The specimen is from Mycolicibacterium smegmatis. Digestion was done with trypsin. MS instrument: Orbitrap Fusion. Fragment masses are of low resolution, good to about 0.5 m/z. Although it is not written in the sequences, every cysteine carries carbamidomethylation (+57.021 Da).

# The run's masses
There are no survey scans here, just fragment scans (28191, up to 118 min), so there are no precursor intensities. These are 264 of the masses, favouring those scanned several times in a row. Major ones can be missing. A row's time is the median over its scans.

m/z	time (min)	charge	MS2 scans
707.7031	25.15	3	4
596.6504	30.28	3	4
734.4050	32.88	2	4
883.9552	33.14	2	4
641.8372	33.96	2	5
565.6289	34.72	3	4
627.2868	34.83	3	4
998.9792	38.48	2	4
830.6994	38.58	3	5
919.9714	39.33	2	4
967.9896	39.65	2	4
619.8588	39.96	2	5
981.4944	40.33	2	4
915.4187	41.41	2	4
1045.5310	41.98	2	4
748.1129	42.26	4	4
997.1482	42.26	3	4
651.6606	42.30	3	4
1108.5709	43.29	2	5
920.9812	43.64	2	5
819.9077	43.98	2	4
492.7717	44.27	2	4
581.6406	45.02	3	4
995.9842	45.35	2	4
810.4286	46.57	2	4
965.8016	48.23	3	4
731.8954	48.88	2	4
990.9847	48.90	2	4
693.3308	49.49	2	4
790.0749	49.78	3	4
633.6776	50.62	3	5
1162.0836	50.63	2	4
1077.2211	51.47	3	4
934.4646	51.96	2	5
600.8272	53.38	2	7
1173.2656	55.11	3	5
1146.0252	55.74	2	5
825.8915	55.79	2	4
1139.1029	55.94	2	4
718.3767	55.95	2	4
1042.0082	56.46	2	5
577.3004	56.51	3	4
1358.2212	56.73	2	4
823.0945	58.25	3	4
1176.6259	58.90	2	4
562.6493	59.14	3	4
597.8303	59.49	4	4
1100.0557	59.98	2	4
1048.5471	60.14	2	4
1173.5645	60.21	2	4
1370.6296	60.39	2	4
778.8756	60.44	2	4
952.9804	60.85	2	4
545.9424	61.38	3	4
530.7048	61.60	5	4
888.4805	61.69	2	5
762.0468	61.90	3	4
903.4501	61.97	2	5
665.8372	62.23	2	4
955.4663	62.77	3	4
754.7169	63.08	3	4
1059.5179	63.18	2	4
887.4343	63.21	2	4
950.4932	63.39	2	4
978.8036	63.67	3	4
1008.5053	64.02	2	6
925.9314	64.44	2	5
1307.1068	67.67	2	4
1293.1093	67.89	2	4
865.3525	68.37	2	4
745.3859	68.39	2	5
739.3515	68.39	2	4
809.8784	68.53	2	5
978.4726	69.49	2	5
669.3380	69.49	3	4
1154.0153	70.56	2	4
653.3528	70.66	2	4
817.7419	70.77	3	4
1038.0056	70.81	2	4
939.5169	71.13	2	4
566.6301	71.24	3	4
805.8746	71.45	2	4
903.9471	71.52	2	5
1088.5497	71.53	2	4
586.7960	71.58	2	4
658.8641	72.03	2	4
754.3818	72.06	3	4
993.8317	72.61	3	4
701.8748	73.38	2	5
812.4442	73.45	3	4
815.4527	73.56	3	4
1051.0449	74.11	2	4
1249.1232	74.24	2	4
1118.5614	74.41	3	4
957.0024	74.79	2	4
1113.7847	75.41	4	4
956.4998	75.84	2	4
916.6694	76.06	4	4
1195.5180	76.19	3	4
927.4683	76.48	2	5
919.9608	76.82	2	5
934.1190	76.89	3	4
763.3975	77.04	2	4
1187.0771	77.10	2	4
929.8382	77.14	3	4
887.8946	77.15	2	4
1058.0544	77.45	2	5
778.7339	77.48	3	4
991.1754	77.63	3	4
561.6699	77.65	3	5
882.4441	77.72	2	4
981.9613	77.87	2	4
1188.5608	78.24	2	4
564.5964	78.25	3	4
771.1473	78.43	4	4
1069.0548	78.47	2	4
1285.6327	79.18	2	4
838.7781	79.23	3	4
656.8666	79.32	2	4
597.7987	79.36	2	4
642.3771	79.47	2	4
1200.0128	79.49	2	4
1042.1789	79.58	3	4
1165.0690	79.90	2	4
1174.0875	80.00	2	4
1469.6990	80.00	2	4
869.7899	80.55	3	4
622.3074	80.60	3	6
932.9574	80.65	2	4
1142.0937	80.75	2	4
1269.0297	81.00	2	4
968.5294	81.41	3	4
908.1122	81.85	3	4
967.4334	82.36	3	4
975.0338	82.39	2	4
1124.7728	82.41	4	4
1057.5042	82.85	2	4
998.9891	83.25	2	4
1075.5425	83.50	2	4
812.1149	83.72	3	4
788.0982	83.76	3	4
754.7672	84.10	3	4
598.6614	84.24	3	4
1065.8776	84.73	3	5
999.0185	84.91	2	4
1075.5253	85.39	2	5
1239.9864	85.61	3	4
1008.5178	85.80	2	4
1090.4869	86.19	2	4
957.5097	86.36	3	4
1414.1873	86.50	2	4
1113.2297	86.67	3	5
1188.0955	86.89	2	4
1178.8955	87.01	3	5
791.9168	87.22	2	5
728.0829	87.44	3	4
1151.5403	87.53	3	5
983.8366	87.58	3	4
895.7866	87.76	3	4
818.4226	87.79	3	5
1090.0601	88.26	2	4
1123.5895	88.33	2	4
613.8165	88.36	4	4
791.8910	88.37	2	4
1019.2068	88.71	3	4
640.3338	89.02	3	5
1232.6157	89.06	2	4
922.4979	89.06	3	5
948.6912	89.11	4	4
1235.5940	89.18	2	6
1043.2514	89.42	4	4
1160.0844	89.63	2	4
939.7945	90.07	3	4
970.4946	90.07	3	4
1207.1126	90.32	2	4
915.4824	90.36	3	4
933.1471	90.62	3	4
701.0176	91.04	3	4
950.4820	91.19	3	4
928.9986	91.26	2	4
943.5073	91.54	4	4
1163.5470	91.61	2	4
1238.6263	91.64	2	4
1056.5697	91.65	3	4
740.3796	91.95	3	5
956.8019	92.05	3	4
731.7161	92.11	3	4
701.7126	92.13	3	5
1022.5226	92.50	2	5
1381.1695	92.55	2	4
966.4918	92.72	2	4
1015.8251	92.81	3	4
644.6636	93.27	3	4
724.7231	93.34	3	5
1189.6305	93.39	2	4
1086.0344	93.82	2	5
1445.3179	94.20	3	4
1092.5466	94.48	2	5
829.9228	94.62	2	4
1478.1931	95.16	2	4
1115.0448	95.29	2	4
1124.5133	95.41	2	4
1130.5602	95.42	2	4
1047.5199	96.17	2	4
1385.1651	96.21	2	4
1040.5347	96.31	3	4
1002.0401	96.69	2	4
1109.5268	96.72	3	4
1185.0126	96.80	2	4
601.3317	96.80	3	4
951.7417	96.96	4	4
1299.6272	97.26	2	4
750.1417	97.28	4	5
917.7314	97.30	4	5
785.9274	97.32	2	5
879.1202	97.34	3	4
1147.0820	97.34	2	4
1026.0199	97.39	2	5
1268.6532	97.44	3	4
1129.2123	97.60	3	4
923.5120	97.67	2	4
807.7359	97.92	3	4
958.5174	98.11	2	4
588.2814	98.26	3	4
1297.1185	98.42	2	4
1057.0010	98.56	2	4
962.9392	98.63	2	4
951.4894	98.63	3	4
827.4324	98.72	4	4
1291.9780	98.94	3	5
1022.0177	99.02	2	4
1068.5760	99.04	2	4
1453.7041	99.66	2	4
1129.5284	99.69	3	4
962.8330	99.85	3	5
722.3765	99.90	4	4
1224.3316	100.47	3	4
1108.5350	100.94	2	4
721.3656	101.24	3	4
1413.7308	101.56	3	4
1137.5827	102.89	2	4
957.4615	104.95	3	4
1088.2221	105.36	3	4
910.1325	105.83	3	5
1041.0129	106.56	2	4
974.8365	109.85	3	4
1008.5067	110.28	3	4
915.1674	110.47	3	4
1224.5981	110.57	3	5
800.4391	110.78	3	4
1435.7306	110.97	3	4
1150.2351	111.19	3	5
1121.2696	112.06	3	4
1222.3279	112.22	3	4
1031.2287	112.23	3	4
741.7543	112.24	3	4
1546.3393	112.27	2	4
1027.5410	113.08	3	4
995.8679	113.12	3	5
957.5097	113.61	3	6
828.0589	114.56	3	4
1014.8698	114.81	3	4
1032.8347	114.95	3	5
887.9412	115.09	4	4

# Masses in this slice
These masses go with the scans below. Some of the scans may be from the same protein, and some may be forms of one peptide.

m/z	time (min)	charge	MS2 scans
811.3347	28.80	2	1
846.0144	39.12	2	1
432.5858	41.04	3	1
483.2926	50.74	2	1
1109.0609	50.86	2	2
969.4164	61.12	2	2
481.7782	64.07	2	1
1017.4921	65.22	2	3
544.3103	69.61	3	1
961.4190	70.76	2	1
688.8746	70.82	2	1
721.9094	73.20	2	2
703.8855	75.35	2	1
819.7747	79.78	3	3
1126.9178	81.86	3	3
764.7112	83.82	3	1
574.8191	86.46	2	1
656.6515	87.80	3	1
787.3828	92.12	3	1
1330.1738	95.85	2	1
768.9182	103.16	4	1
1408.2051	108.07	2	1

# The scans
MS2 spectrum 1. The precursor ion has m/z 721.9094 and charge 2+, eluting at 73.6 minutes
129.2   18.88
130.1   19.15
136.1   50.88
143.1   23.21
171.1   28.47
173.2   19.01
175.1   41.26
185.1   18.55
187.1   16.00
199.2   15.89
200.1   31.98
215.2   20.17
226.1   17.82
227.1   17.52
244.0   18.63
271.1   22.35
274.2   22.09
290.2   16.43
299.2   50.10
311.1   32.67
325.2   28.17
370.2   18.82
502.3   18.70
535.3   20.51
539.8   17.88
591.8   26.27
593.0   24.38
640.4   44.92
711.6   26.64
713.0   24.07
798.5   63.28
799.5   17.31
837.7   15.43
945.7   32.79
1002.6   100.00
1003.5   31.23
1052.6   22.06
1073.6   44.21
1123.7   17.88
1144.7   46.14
Marked peaks: y1 +R = 175.1 | y2 +V = 274.2 | y6 = 640.4 | y7 +A = 711.6 | y8 +S = 798.5 | y9 +F = 945.7 | y10 +G = 1002.6 | y11 +A = 1073.6 | y12 +A = 1144.7 | b2 +GL = 171.1 | b3 +Q = 299.2 | b4 +A = 370.2 | b12-H2O = 1052.6 | a2 = 143.1 | a3 = 271.1 | precursor-H2O(2+) = 713.0 | y8 iso1 = 799.5 | y10 iso1 = 1003.5
Possible sequences:
1. GLQAAGFSAPGLVVR | 99%
Source protein: Homoserine kinase (thrB, A0R219)

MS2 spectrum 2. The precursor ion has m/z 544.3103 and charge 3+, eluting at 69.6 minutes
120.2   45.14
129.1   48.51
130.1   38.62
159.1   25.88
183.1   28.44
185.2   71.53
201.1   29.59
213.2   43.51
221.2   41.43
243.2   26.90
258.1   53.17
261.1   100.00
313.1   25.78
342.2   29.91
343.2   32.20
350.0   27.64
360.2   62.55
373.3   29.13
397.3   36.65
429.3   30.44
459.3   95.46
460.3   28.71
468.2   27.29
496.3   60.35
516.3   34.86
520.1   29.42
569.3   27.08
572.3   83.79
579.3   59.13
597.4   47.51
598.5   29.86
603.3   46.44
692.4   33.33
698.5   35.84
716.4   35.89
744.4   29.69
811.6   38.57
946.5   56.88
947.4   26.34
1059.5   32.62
Marked peaks: y2 +NK = 261.1 | y3 +V = 360.2 | y4 +V = 459.3 | y5 +L = 572.3 | b3 +KGG = 243.2 | b5 +PG = 397.3 | b6 +V = 496.3 | b7 +T = 597.4 | b8 +F = 744.4 | b10 +SD = 946.5 | b11 +L = 1059.5 | y1-H2O = 129.1 | y3-H2O = 342.2 | a7 = 569.3 | y6(2+) or y3-NH3 = 343.2 | imm(F) = 120.2 | y4 iso1 = 460.3 | b10 iso1 = 947.4
Possible sequences:
1. KGGPGVTFSDLLVVNK | 99%
Source protein: Urease accessory protein UreG (ureG, I7GA30)

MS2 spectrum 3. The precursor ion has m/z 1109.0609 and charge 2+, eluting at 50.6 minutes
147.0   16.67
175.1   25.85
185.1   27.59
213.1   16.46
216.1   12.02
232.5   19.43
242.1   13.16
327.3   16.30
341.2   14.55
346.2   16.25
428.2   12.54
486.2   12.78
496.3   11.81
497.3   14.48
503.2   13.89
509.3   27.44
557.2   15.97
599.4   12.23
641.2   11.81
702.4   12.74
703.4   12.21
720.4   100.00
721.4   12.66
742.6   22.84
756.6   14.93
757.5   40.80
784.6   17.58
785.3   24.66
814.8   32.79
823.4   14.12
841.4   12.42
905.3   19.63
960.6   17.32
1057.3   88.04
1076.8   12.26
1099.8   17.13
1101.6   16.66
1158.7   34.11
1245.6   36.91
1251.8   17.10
Marked peaks: y1 +K = 147.0 | y4 +GAA = 346.2 | y5 +Y = 509.3 | y7 +PN = 720.4 | y9 +GQ = 905.3 | y11 +PV = 1101.6 | y12 +G = 1158.7 | y13 +S = 1245.6 | b2 +VI = 213.1 | b3 +N = 327.3 | b4 +T = 428.2 | y7-H2O = 702.4 | b5-H2O = 497.3 | b8-NH3 = 785.3 | b9-H2O = 841.4 | a2 = 185.1 | y7 iso1 = 721.4
Possible sequences:
1. VINTSSEAGLSGPVGQPNYGAAK | 99%
Source protein: Short-chain dehydrogenase/reductase SDR (MSMEI_5743, I7G970)

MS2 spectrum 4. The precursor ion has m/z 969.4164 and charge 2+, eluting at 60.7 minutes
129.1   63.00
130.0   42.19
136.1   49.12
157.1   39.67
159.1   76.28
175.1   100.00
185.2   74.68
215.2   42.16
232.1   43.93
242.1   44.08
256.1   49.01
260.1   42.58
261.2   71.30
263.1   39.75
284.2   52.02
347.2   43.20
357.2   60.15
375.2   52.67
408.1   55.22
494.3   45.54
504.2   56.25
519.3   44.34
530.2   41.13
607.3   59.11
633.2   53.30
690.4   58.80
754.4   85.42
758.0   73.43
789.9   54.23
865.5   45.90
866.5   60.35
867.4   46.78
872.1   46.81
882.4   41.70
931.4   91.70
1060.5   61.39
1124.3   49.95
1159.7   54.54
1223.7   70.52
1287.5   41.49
Marked peaks: y2 +NK = 261.2 | y3 +M[+15.9949] = 408.1 | y5 +AQ = 607.3 | y6 +M[+15.9949] = 754.4 | y7 +Q = 882.4 | y9 +EL = 1124.3 | y10 +Y = 1287.5 | b2 +TG = 159.1 | b3 +T = 260.1 | b4 +D = 375.2 | y1-H2O = 129.1 | b3-H2O = 242.1 | b4-H2O = 357.2 | b5-H2O = 504.2 | b6-H2O = 633.2 | a3 = 232.1 | imm(Y) = 136.1
Possible sequences:
1. TGTDFEYELQM[+15.9949]AQM[+15.9949]NK | 99%
Source protein: Phosphopantetheine adenylyltransferase (coaD, A0QV16)

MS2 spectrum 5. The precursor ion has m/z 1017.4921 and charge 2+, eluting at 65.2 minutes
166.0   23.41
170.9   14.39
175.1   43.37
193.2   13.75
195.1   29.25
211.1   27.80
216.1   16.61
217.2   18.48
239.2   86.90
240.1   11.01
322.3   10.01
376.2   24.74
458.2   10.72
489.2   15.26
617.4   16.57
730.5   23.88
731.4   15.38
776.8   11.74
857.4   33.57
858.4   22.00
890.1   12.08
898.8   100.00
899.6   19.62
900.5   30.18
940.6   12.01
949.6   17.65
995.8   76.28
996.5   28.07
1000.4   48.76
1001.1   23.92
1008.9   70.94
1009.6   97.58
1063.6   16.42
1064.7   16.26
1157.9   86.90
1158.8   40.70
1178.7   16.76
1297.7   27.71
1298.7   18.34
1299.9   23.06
Marked peaks: y1 +R = 175.1 | y2 +F = 322.3 | y6 = 857.4 | y11(2+) = 776.8 | y13(2+) +PF = 898.8 | b2 +HT = 239.2 | y7-NH3 = 996.5 | a2 = 211.1 | precursor-H2O(2+) = 1008.9
Possible sequences:
1. HTPFFNNYRPQFYFR | 90%
Source protein: Elongation factor Tu (tuf, A0QS98)

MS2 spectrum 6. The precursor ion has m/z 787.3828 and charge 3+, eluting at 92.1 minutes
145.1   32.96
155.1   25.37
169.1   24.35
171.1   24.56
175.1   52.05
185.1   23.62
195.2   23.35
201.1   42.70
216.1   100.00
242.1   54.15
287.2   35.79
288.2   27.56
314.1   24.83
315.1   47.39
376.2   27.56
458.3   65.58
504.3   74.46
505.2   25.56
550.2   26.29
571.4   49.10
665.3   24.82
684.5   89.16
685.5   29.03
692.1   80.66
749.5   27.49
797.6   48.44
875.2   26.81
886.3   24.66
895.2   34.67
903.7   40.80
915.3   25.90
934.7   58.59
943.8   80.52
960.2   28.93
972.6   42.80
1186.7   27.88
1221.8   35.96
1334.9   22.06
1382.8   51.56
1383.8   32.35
Marked peaks: y1 +R = 175.1 | y4 +VFE = 550.2 | y5 +D = 665.3 | y7 +HI = 915.3 | y7(2+) = 458.3 | y8 +G = 972.6 | y10 +TL = 1186.7 | y12 +PV = 1382.8 | y12(2+) = 692.1 | y13(2+) +D = 749.5 | y16(2+) +GSF = 895.2 | y17(2+) +P = 943.8 | b2 +SG = 145.1 | b3 +A = 216.1 | b4 +V = 315.1 | y16-H2O(2+) or y16-NH3(2+) = 886.3 | y12 iso1 = 1383.8
Possible sequences:
1. SGAVCPGSFDPVTLGHIDVFER | 99%
Source protein: Phosphopantetheine adenylyltransferase (coaD, A0QV16)

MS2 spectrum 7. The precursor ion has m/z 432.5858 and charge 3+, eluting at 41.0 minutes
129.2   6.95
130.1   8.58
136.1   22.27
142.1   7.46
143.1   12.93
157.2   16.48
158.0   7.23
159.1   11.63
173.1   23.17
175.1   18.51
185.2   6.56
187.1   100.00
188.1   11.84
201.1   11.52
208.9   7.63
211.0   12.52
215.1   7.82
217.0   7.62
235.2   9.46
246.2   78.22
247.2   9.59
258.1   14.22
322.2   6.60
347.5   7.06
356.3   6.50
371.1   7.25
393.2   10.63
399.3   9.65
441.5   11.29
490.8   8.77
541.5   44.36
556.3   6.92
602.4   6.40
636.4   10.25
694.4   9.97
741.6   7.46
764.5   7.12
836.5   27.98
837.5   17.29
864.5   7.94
Marked peaks: y1 +R = 175.1 | y2 +A = 246.2 | y6(2+) = 356.3 | y8(2+) +GL = 441.5 | y9(2+) +V = 490.8 | y10(2+) +T = 541.5 | y11(3+) +I = 399.3 | b2 +TI = 215.1 | y1-H2O = 157.2 | y6-NH3 = 694.4 | y8-NH3 = 864.5 | a2 = 187.1
Possible sequences:
1. TITVGLPRPDAR | 99%
Source protein: Zinc-type alcohol dehydrogenase (E subunit) AdhE (adhE1, I7F4P5)

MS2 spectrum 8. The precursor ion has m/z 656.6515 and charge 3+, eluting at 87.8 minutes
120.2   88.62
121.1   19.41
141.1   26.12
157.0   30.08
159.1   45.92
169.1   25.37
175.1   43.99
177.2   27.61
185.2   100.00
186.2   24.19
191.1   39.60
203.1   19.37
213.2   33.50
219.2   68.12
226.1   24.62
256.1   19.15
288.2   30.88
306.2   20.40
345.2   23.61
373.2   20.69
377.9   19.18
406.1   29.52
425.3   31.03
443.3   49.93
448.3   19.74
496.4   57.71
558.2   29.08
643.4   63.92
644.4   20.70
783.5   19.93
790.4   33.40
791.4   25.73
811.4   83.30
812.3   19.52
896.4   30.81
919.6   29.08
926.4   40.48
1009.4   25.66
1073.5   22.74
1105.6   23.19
Marked peaks: y1 +R = 175.1 | y2 +L = 288.2 | y3 +H = 425.3 | y3(2+) = 213.2 | y4 +A = 496.4 | y5 +F = 643.4 | y6 +F = 790.4 | y7 +E = 919.6 | y9 +GE = 1105.6 | y14(2+) = 783.5 | b2 +FA = 219.2 | b3 +S = 306.2 | a2 = 191.1 | imm(F) = 120.2 | y5 iso1 = 644.4
Possible sequences:
1. FASPAGFANGEEFFAHLR | 99%
Source protein: Polysaccharide deacetylase family protein (MSMEG_5728, A0R473)

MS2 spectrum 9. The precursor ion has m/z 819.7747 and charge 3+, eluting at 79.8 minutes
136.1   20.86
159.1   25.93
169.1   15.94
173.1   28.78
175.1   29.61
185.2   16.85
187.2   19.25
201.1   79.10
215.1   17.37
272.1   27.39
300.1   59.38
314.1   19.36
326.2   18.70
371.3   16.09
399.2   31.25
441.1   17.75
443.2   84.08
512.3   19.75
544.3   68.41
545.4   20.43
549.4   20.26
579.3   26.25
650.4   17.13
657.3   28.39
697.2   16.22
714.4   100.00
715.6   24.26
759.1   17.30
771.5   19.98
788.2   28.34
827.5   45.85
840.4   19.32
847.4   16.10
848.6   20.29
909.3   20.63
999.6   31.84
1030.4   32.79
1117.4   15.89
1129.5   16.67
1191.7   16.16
Marked peaks: y1 +R = 175.1 | y5 = 443.2 | y6 +T = 544.3 | y7 +L = 657.3 | y8 +G = 714.4 | y9 +I = 827.5 | y11 +TA = 999.6 | y20(2+) = 909.3 | y22(2+) +IE = 1030.4 | y24(2+) +VV = 1129.5 | b2 +AE = 201.1 | b3 +V = 300.1 | b4 +V = 399.2 | b5 +I = 512.3 | b9 = 840.4 | y2-NH3 = 215.1 | b16-H2O(2+) = 771.5 | a2 = 173.1 | a3 or y3-NH3 = 272.1 | y6 iso1 = 545.4 | y8 iso1 = 715.6
Possible sequences:
1. AEVVIEAAGHPAALETAIGLTGPGGR | 99%
Source protein: Zinc-type alcohol dehydrogenase (E subunit) AdhE (adhE1, I7F4P5)

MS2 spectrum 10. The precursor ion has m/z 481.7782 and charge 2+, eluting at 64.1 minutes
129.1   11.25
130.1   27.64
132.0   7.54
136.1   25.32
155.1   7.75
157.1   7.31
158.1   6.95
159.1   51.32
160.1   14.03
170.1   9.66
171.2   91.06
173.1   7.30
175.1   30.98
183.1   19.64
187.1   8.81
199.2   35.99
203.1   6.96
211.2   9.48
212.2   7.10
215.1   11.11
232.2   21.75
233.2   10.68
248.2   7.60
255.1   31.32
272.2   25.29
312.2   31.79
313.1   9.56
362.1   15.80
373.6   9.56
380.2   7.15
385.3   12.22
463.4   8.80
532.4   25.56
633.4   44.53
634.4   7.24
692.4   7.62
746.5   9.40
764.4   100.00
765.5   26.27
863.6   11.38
Marked peaks: y1 +R = 175.1 | y2 +P = 272.2 | y3 +L = 385.3 | y4 +F = 532.4 | y5 +T = 633.4 | y6 +M = 764.4 | y7 +V = 863.6 | b2 +VV = 199.2 | y1-H2O = 157.1 | y2-NH3 = 255.1 | y6-H2O = 746.5 | b3-H2O = 312.2 | a2 = 171.2 | y5 iso1 = 634.4 | y6 iso1 = 765.5
Possible sequences:
1. VVMTFLPR | 99%
Source protein: Zinc-type alcohol dehydrogenase (E subunit) AdhE (adhE1, I7F4P5)

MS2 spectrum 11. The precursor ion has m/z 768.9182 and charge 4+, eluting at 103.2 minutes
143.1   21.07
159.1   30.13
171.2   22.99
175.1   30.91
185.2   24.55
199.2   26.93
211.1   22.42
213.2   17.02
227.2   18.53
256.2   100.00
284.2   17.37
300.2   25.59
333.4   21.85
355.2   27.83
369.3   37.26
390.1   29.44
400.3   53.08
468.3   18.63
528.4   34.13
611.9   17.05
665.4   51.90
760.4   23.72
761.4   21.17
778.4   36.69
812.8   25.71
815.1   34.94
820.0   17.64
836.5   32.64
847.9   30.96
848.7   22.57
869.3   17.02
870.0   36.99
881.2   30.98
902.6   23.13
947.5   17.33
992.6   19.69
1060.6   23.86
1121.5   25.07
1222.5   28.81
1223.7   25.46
Marked peaks: y1 +R = 175.1 | y3 +PQ = 400.3 | y4 +Q = 528.4 | y5 +H = 665.4 | y5(2+) = 333.4 | y6 +L = 778.4 | y8 +DV = 992.6 | y9 +E = 1121.5 | y10 +T = 1222.5 | y10(2+) = 611.9 | y22(3+) = 836.5 | b2 +AA = 143.1 | b3 +L = 256.2 | b4 +L = 369.3 | b4(2+) = 185.2 | b5 +V = 468.3 | b6(2+) +V = 284.2 | y6-H2O = 760.4 | y14(2+) or y21(3+) = 812.8 | y23(3+) or y15(2+) = 869.3 | y10 iso1 = 1223.7
Possible sequences:
1. AALLVVALSERPDLLM[+15.9949]AATEDVLHQPQR | 99%
Source protein: Homoserine kinase (thrB, A0R219)

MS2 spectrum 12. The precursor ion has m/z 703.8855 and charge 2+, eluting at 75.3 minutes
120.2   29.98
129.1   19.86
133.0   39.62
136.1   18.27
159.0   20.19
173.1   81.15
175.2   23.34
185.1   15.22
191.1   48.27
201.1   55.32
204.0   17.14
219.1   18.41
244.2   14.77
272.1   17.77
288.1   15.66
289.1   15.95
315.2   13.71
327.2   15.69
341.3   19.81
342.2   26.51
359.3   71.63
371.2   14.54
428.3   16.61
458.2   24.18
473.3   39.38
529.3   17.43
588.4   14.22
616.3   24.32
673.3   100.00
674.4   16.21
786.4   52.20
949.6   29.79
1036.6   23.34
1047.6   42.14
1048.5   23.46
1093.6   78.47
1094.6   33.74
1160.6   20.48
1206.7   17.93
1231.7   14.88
Marked peaks: y1 +R = 175.2 | y3 +PS = 359.3 | y5 +AV = 529.3 | y6 +S = 616.3 | y7 +G = 673.3 | y8 +L = 786.4 | y10 +SY = 1036.6 | y11 +G = 1093.6 | y12 +I = 1206.7 | b2 +SL = 201.1 | b4 +IG = 371.2 | y2-H2O = 244.2 | y3-H2O = 341.3 | y3-NH3 = 342.2 | a2 = 173.1 | y4 or b5 = 458.2 | y9 or b10 = 949.6 | imm(Y) = 136.1 | y7 iso1 = 674.4 | y11 iso1 = 1094.6
Possible sequences:
1. SLIGSYLGSAVPSR | 99%
Source protein: Zinc-type alcohol dehydrogenase (E subunit) AdhE (adhE1, I7F4P5)

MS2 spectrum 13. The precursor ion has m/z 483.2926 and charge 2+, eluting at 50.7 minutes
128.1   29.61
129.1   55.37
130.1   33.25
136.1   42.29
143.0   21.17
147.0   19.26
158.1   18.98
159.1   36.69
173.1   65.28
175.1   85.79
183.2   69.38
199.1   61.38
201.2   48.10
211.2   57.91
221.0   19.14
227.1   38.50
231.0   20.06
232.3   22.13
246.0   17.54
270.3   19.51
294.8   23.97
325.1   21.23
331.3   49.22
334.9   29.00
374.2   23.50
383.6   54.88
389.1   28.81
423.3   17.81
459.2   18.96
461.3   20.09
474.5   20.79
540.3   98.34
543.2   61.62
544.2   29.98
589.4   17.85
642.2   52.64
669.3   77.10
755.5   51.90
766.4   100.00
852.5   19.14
Marked peaks: y1 +R = 175.1 | y3 +GV = 331.3 | y5 +PD = 543.2 | y6 +V = 642.2 | y7 +I = 755.5 | y8 +P = 852.5 | b2 +LP = 211.2 | b4 +IV = 423.3 | y1-NH3 = 158.1 | a2 = 183.2 | precursor-H2O(2+) = 474.5 | y5 iso1 = 544.2
Possible sequences:
1. LPIVPDGVR | 99%
Source protein: Trehalose import ATP-binding protein SugC (MSMEI_5420, I7GEG9)

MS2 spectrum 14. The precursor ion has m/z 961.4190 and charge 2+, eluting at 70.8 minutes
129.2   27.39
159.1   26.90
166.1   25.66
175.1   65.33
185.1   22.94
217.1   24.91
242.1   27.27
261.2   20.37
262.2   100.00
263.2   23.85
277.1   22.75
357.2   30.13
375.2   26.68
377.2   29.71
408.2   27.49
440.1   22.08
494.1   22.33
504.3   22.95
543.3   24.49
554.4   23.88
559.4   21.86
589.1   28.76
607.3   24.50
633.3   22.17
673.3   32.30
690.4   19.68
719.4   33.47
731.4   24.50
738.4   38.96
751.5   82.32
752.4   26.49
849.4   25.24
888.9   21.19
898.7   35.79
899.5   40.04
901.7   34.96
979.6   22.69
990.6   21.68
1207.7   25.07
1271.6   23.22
Against scan 4, this peptide measures about 15.99 Da lighter. Recurring here: that scan's b2, b4, y2, y3 and y5. Moved by the same mass: that scan's y6 to 738.4, y10 to 1271.6.
Marked peaks: y2 +NK = 261.2 | y3 +M[+15.9949] = 408.2 | y5 +AQ = 607.3 | y6 +M = 738.4 | y8 +LQ = 979.6 | y10 +YE = 1271.6 | b2 +TG = 159.1 | b4 +TD = 375.2 | y1-H2O = 129.2 | y7-NH3 = 849.4 | b3-H2O = 242.1 | b4-H2O = 357.2 | b5-H2O = 504.3 | b6-H2O = 633.3
Possible sequences:
1. TGTDFEYELQMAQM[+15.9949]NK | 98%
Source protein: Phosphopantetheine adenylyltransferase (coaD, A0QV16)

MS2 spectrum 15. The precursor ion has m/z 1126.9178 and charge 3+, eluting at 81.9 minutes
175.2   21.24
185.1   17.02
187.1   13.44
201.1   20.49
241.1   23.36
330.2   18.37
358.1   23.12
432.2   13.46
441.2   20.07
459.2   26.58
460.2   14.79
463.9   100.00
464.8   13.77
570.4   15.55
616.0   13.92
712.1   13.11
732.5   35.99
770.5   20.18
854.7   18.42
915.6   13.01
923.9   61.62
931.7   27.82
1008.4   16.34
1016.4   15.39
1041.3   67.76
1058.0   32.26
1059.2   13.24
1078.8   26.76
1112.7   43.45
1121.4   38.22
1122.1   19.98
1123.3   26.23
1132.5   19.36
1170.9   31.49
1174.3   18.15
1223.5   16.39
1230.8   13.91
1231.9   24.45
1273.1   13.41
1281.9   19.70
Marked peaks: y1 +R = 175.2 | y4 +TVG = 432.2 | y7 +PIQ = 770.5 | y8(2+) +R = 463.9 | y13(2+) = 732.5 | y16(2+) +PRE = 923.9 | y16(3+) = 616.0 | y19(3+) +SAE = 712.1 | y22(2+) +VTE = 1231.9 | y23(3+) +V = 854.7 | b3 +[+42.0106]-TDV = 358.1 | b4 +T = 459.2 | b9 = 1016.4 | b20(2+) = 1112.7 | y19-H2O(2+) = 1058.0 | b2-H2O = 241.1 | b4-H2O = 441.2 | b5-H2O = 570.4 | a3 = 330.2 | y9 or y28(3+) = 1041.3
Possible sequences:
1. [+42.0106]-TDVTETEVVTESAEPREPVIIDRPIQTVGR | 90%
Source protein: Small ribosomal subunit protein uS9 (rpsI, A0QSP9)

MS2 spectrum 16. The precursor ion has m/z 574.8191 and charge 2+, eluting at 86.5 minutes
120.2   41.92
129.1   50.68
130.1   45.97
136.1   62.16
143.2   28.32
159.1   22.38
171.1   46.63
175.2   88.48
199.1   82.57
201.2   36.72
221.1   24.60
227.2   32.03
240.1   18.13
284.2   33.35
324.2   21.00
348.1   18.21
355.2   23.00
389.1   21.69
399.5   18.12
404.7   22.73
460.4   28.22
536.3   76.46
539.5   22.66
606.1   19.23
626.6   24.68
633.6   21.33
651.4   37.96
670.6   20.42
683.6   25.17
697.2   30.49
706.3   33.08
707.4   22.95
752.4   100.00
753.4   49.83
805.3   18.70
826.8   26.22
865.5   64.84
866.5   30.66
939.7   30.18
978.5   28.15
Marked peaks: y1 +R = 175.2 | y3 +VD = 389.1 | y4 +F = 536.3 | y5 +D = 651.4 | y6 +T = 752.4 | y7 +L = 865.5 | y8 +I = 978.5 | b2 +GL = 171.1 | b3 +I = 284.2 | a2 = 143.2 | imm(F) = 120.2 | y6 iso1 = 753.4 | y7 iso1 = 866.5
Possible sequences:
1. GLILTDFVDR | 99%
Source protein: Conserved hypothetical proline rich protein (MSMEI_4248, I7GDB0)

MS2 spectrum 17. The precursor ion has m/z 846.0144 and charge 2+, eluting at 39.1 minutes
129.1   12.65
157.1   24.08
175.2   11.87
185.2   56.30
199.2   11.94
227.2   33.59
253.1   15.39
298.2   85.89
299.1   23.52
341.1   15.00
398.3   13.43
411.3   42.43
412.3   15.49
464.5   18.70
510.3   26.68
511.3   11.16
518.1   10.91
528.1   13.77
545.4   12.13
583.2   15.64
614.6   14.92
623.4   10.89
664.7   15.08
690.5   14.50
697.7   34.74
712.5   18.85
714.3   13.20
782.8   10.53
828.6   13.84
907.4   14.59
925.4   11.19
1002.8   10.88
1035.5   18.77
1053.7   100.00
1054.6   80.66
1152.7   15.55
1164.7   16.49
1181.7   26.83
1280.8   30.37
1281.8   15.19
Marked peaks: y6 = 712.5 | y9 +PED = 1053.7 | y10 +Q = 1181.7 | y11 +V = 1280.8 | y12(2+) +L = 697.7 | b2 +AL = 185.2 | b3 +I = 298.2 | b4 +L = 411.3 | b5 +V = 510.3 | y1-H2O = 129.1 | y10-NH3 = 1164.7 | a2 = 157.1 | b4 iso1 = 412.3 | b5 iso1 = 511.3 | y9 iso1 = 1054.6 | y11 iso1 = 1281.8
Possible sequences:
1. ALILVQPEDRPALKK | 90%
Source protein: Small ribosomal subunit protein uS9 (rpsI, A0QSP9)

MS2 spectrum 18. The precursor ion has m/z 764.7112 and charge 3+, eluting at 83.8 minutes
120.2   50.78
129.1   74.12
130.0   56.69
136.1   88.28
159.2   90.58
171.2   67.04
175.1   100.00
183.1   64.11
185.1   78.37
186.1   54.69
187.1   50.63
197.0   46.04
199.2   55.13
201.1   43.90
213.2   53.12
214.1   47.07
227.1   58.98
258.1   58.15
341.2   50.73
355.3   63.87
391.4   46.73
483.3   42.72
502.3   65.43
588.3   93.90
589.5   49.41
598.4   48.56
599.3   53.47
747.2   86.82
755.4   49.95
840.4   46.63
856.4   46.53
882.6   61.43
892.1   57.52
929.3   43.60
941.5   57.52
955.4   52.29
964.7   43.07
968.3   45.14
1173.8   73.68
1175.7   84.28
Marked peaks: y1 +R = 175.1 | y8 = 955.4 | y13(2+) = 747.2 | y15(2+) +AF = 856.4 | y17(2+) +VA = 941.5 | b3 +NPE = 341.2 | imm(F) = 120.2
Possible sequences:
1. NPEAVAAFTELGHEIACHGLR | 90%
Source protein: Polysaccharide deacetylase family protein (MSMEG_5728, A0R473)

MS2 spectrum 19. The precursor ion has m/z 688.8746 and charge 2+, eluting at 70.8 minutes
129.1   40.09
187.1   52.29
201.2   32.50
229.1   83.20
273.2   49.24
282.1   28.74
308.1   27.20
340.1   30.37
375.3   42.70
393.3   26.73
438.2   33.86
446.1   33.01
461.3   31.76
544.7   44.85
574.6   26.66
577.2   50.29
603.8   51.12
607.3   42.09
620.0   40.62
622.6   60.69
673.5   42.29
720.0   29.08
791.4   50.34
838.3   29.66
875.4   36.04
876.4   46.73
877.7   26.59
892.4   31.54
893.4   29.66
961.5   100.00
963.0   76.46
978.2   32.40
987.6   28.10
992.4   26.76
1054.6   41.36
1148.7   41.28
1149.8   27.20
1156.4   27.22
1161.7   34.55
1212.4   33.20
Marked peaks: y3 +FVK = 393.3 | y5 +VD = 607.3 | y8 +GLV = 876.4 | y11 +SGQ = 1148.7 | y11(2+) = 574.6 | b2 +VE = 229.1 | y1-H2O = 129.1 | y3-H2O = 375.3 | y9-NH3 = 987.6 | a2 = 201.2 | y11 iso1 = 1149.8
Possible sequences:
1. VESGQGLVVDFVK | 90%
Source protein: Phosphopantetheine adenylyltransferase (coaD, A0QV16)

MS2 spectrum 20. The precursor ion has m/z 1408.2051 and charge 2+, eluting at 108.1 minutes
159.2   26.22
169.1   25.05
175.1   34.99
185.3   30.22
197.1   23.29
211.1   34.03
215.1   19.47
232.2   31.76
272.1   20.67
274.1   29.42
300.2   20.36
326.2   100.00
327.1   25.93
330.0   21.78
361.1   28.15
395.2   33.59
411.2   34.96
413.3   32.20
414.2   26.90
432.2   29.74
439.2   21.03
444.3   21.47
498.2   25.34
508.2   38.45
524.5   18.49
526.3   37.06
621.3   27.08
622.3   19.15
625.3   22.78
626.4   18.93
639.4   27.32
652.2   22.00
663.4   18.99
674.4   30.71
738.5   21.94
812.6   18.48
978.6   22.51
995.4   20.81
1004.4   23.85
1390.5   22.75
Marked peaks: y1 +R = 175.1 | y2 +G = 232.2 | y3 +E = 361.1 | y4 +A = 432.2 | y6 +EL = 674.4 | y13 = 1390.5 | b2 +LP = 211.1 | b4 +VE = 439.2 | b5 +S = 526.3 | b6 +L = 639.4 | b7 +V = 738.5 | y2-NH3 = 215.1 | b5-H2O = 508.2 | b6-H2O = 621.3 | a4 = 411.2
Possible sequences:
1. LPVESLVSSTIALDDINAGMDELAEGR | 90%
Source protein: Zinc-type alcohol dehydrogenase (E subunit) AdhE (adhE1, I7F4P5)

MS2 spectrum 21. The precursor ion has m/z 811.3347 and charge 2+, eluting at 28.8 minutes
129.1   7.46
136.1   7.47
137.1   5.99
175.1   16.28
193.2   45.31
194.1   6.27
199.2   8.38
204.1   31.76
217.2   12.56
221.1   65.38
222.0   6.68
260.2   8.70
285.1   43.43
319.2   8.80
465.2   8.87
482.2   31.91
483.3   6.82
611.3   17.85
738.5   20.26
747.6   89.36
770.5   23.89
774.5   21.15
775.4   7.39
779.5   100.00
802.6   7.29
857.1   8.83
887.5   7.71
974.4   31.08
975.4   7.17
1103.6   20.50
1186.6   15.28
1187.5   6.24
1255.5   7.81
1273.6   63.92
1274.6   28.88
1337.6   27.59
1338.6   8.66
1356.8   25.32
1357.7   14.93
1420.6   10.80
Marked peaks: y1 +R = 175.1 | y3 +GS = 319.2 | y4 +Y = 482.2 | y5 +E = 611.3 | y6 +Y = 774.5 | y7 +L = 887.5 | y8 +S = 974.4 | y9 +E = 1103.6 | y11 +SM[+15.9949] = 1337.6 | b2 +HM[+15.9949] = 285.1 | y4-NH3 = 465.2 | precursor-H2O(2+) = 802.6 | imm(Y) = 136.1 | y4 iso1 = 483.3 | y6 iso1 = 775.4 | y8 iso1 = 975.4 | y11 iso1 = 1338.6
Possible sequences:
1. HM[+15.9949]SM[+15.9949]ESLYEYGSR | 99%
Source protein: Polysaccharide deacetylase family protein (MSMEG_5728, A0R473)

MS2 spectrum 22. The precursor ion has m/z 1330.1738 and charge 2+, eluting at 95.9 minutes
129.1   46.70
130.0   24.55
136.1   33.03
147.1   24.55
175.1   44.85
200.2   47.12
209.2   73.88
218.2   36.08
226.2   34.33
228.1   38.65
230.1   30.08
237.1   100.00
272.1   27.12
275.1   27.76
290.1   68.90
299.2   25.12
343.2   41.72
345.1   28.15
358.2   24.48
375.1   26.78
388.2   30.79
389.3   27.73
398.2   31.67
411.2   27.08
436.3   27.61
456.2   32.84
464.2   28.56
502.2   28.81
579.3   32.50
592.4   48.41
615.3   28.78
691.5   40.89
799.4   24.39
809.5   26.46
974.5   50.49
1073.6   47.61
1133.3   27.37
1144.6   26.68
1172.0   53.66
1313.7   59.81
Marked peaks: y1 +K = 147.1 | y2 +A = 218.2 | y6 = 592.4 | y7 +V = 691.5 | y12 = 1313.7 | b2 +HV = 237.1 | b5 +AGV = 464.2 | b6 +D = 579.3 | b9 +TFF = 974.5 | b10 +V = 1073.6 | b11 +A = 1144.6 | y1-H2O = 129.1 | y2-H2O = 200.2 | b3-H2O = 290.1 | b8-H2O = 809.5 | a2 = 209.2 | a5 = 436.3 | a8 = 799.4 | imm(Y) = 136.1
Possible sequences:
1. HVAGVDTFFVATTPQYSFVSSSLAK | 90%
Source protein: Phosphopantetheine adenylyltransferase (coaD, A0QV16)

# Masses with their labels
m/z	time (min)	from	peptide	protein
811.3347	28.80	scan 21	HM[+15.9949]SM[+15.9949]ESLYEYGSR	Polysaccharide deacetylase family protein (A0R473)
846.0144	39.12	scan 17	ALILVQPEDRPALKK	rpsI
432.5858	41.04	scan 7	TITVGLPRPDAR	adhE1
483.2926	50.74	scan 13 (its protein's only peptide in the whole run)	LPIVPDGVR	Trehalose import ATP-binding protein SugC (I7GEG9) (rests on one peptide)
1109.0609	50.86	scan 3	VINTSSEAGLSGPVGQPNYGAAK	Short-chain dehydrogenase/reductase SDR (I7G970)
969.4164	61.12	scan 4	TGTDFEYELQM[+15.9949]AQM[+15.9949]NK	coaD
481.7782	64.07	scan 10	VVMTFLPR	adhE1
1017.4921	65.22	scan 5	HTPFFNNYRPQFYFR	tuf
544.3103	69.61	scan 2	KGGPGVTFSDLLVVNK	ureG
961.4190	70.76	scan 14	TGTDFEYELQMAQM[+15.9949]NK	coaD
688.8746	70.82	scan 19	VESGQGLVVDFVK	coaD
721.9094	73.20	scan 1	GLQAAGFSAPGLVVR	thrB
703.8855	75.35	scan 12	SLIGSYLGSAVPSR	adhE1
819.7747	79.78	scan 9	AEVVIEAAGHPAALETAIGLTGPGGR	adhE1
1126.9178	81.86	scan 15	[+42.0106]-TDVTETEVVTESAEPREPVIIDRPIQTVGR	rpsI
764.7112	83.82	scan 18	NPEAVAAFTELGHEIACHGLR	Polysaccharide deacetylase family protein (A0R473)
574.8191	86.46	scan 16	GLILTDFVDR	Conserved hypothetical proline rich protein (I7GDB0)
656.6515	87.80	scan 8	FASPAGFANGEEFFAHLR	Polysaccharide deacetylase family protein (A0R473)
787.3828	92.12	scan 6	SGAVCPGSFDPVTLGHIDVFER	coaD
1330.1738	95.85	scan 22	HVAGVDTFFVATTPQYSFVSSSLAK	coaD
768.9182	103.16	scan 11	AALLVVALSERPDLLM[+15.9949]AATEDVLHQPQR	thrB
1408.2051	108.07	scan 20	LPVESLVSSTIALDDINAGMDELAEGR	adhE1

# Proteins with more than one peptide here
- Scans 1 and 11: 2 peptides of Homoserine kinase (thrB, A0R219). These scans cover residues 75-89 and 217-244 of its 317 residues.
- Scans 4, 6, 14, 19 and 22: 4 peptides of Phosphopantetheine adenylyltransferase (coaD, A0QV16). These scans cover residues 2-23, 66-78 and 91-131 of its 158 residues.
- Scans 7, 9, 10, 12 and 20: 5 peptides of Zinc-type alcohol dehydrogenase (E subunit) AdhE (adhE1, I7F4P5). These scans cover residues 88-95, 250-287, 301-314 and 328-354 of its 363 residues.
- Scans 8, 18 and 21: 3 peptides of Polysaccharide deacetylase family protein (MSMEG_5728, A0R473). These scans cover residues 65-77, 106-126 and 215-232 of its 299 residues.
- Scans 15 and 17: 2 peptides of Small ribosomal subunit protein uS9 (rpsI, A0QSP9). These scans cover residues 2-31 and 106-120 of its 150 residues.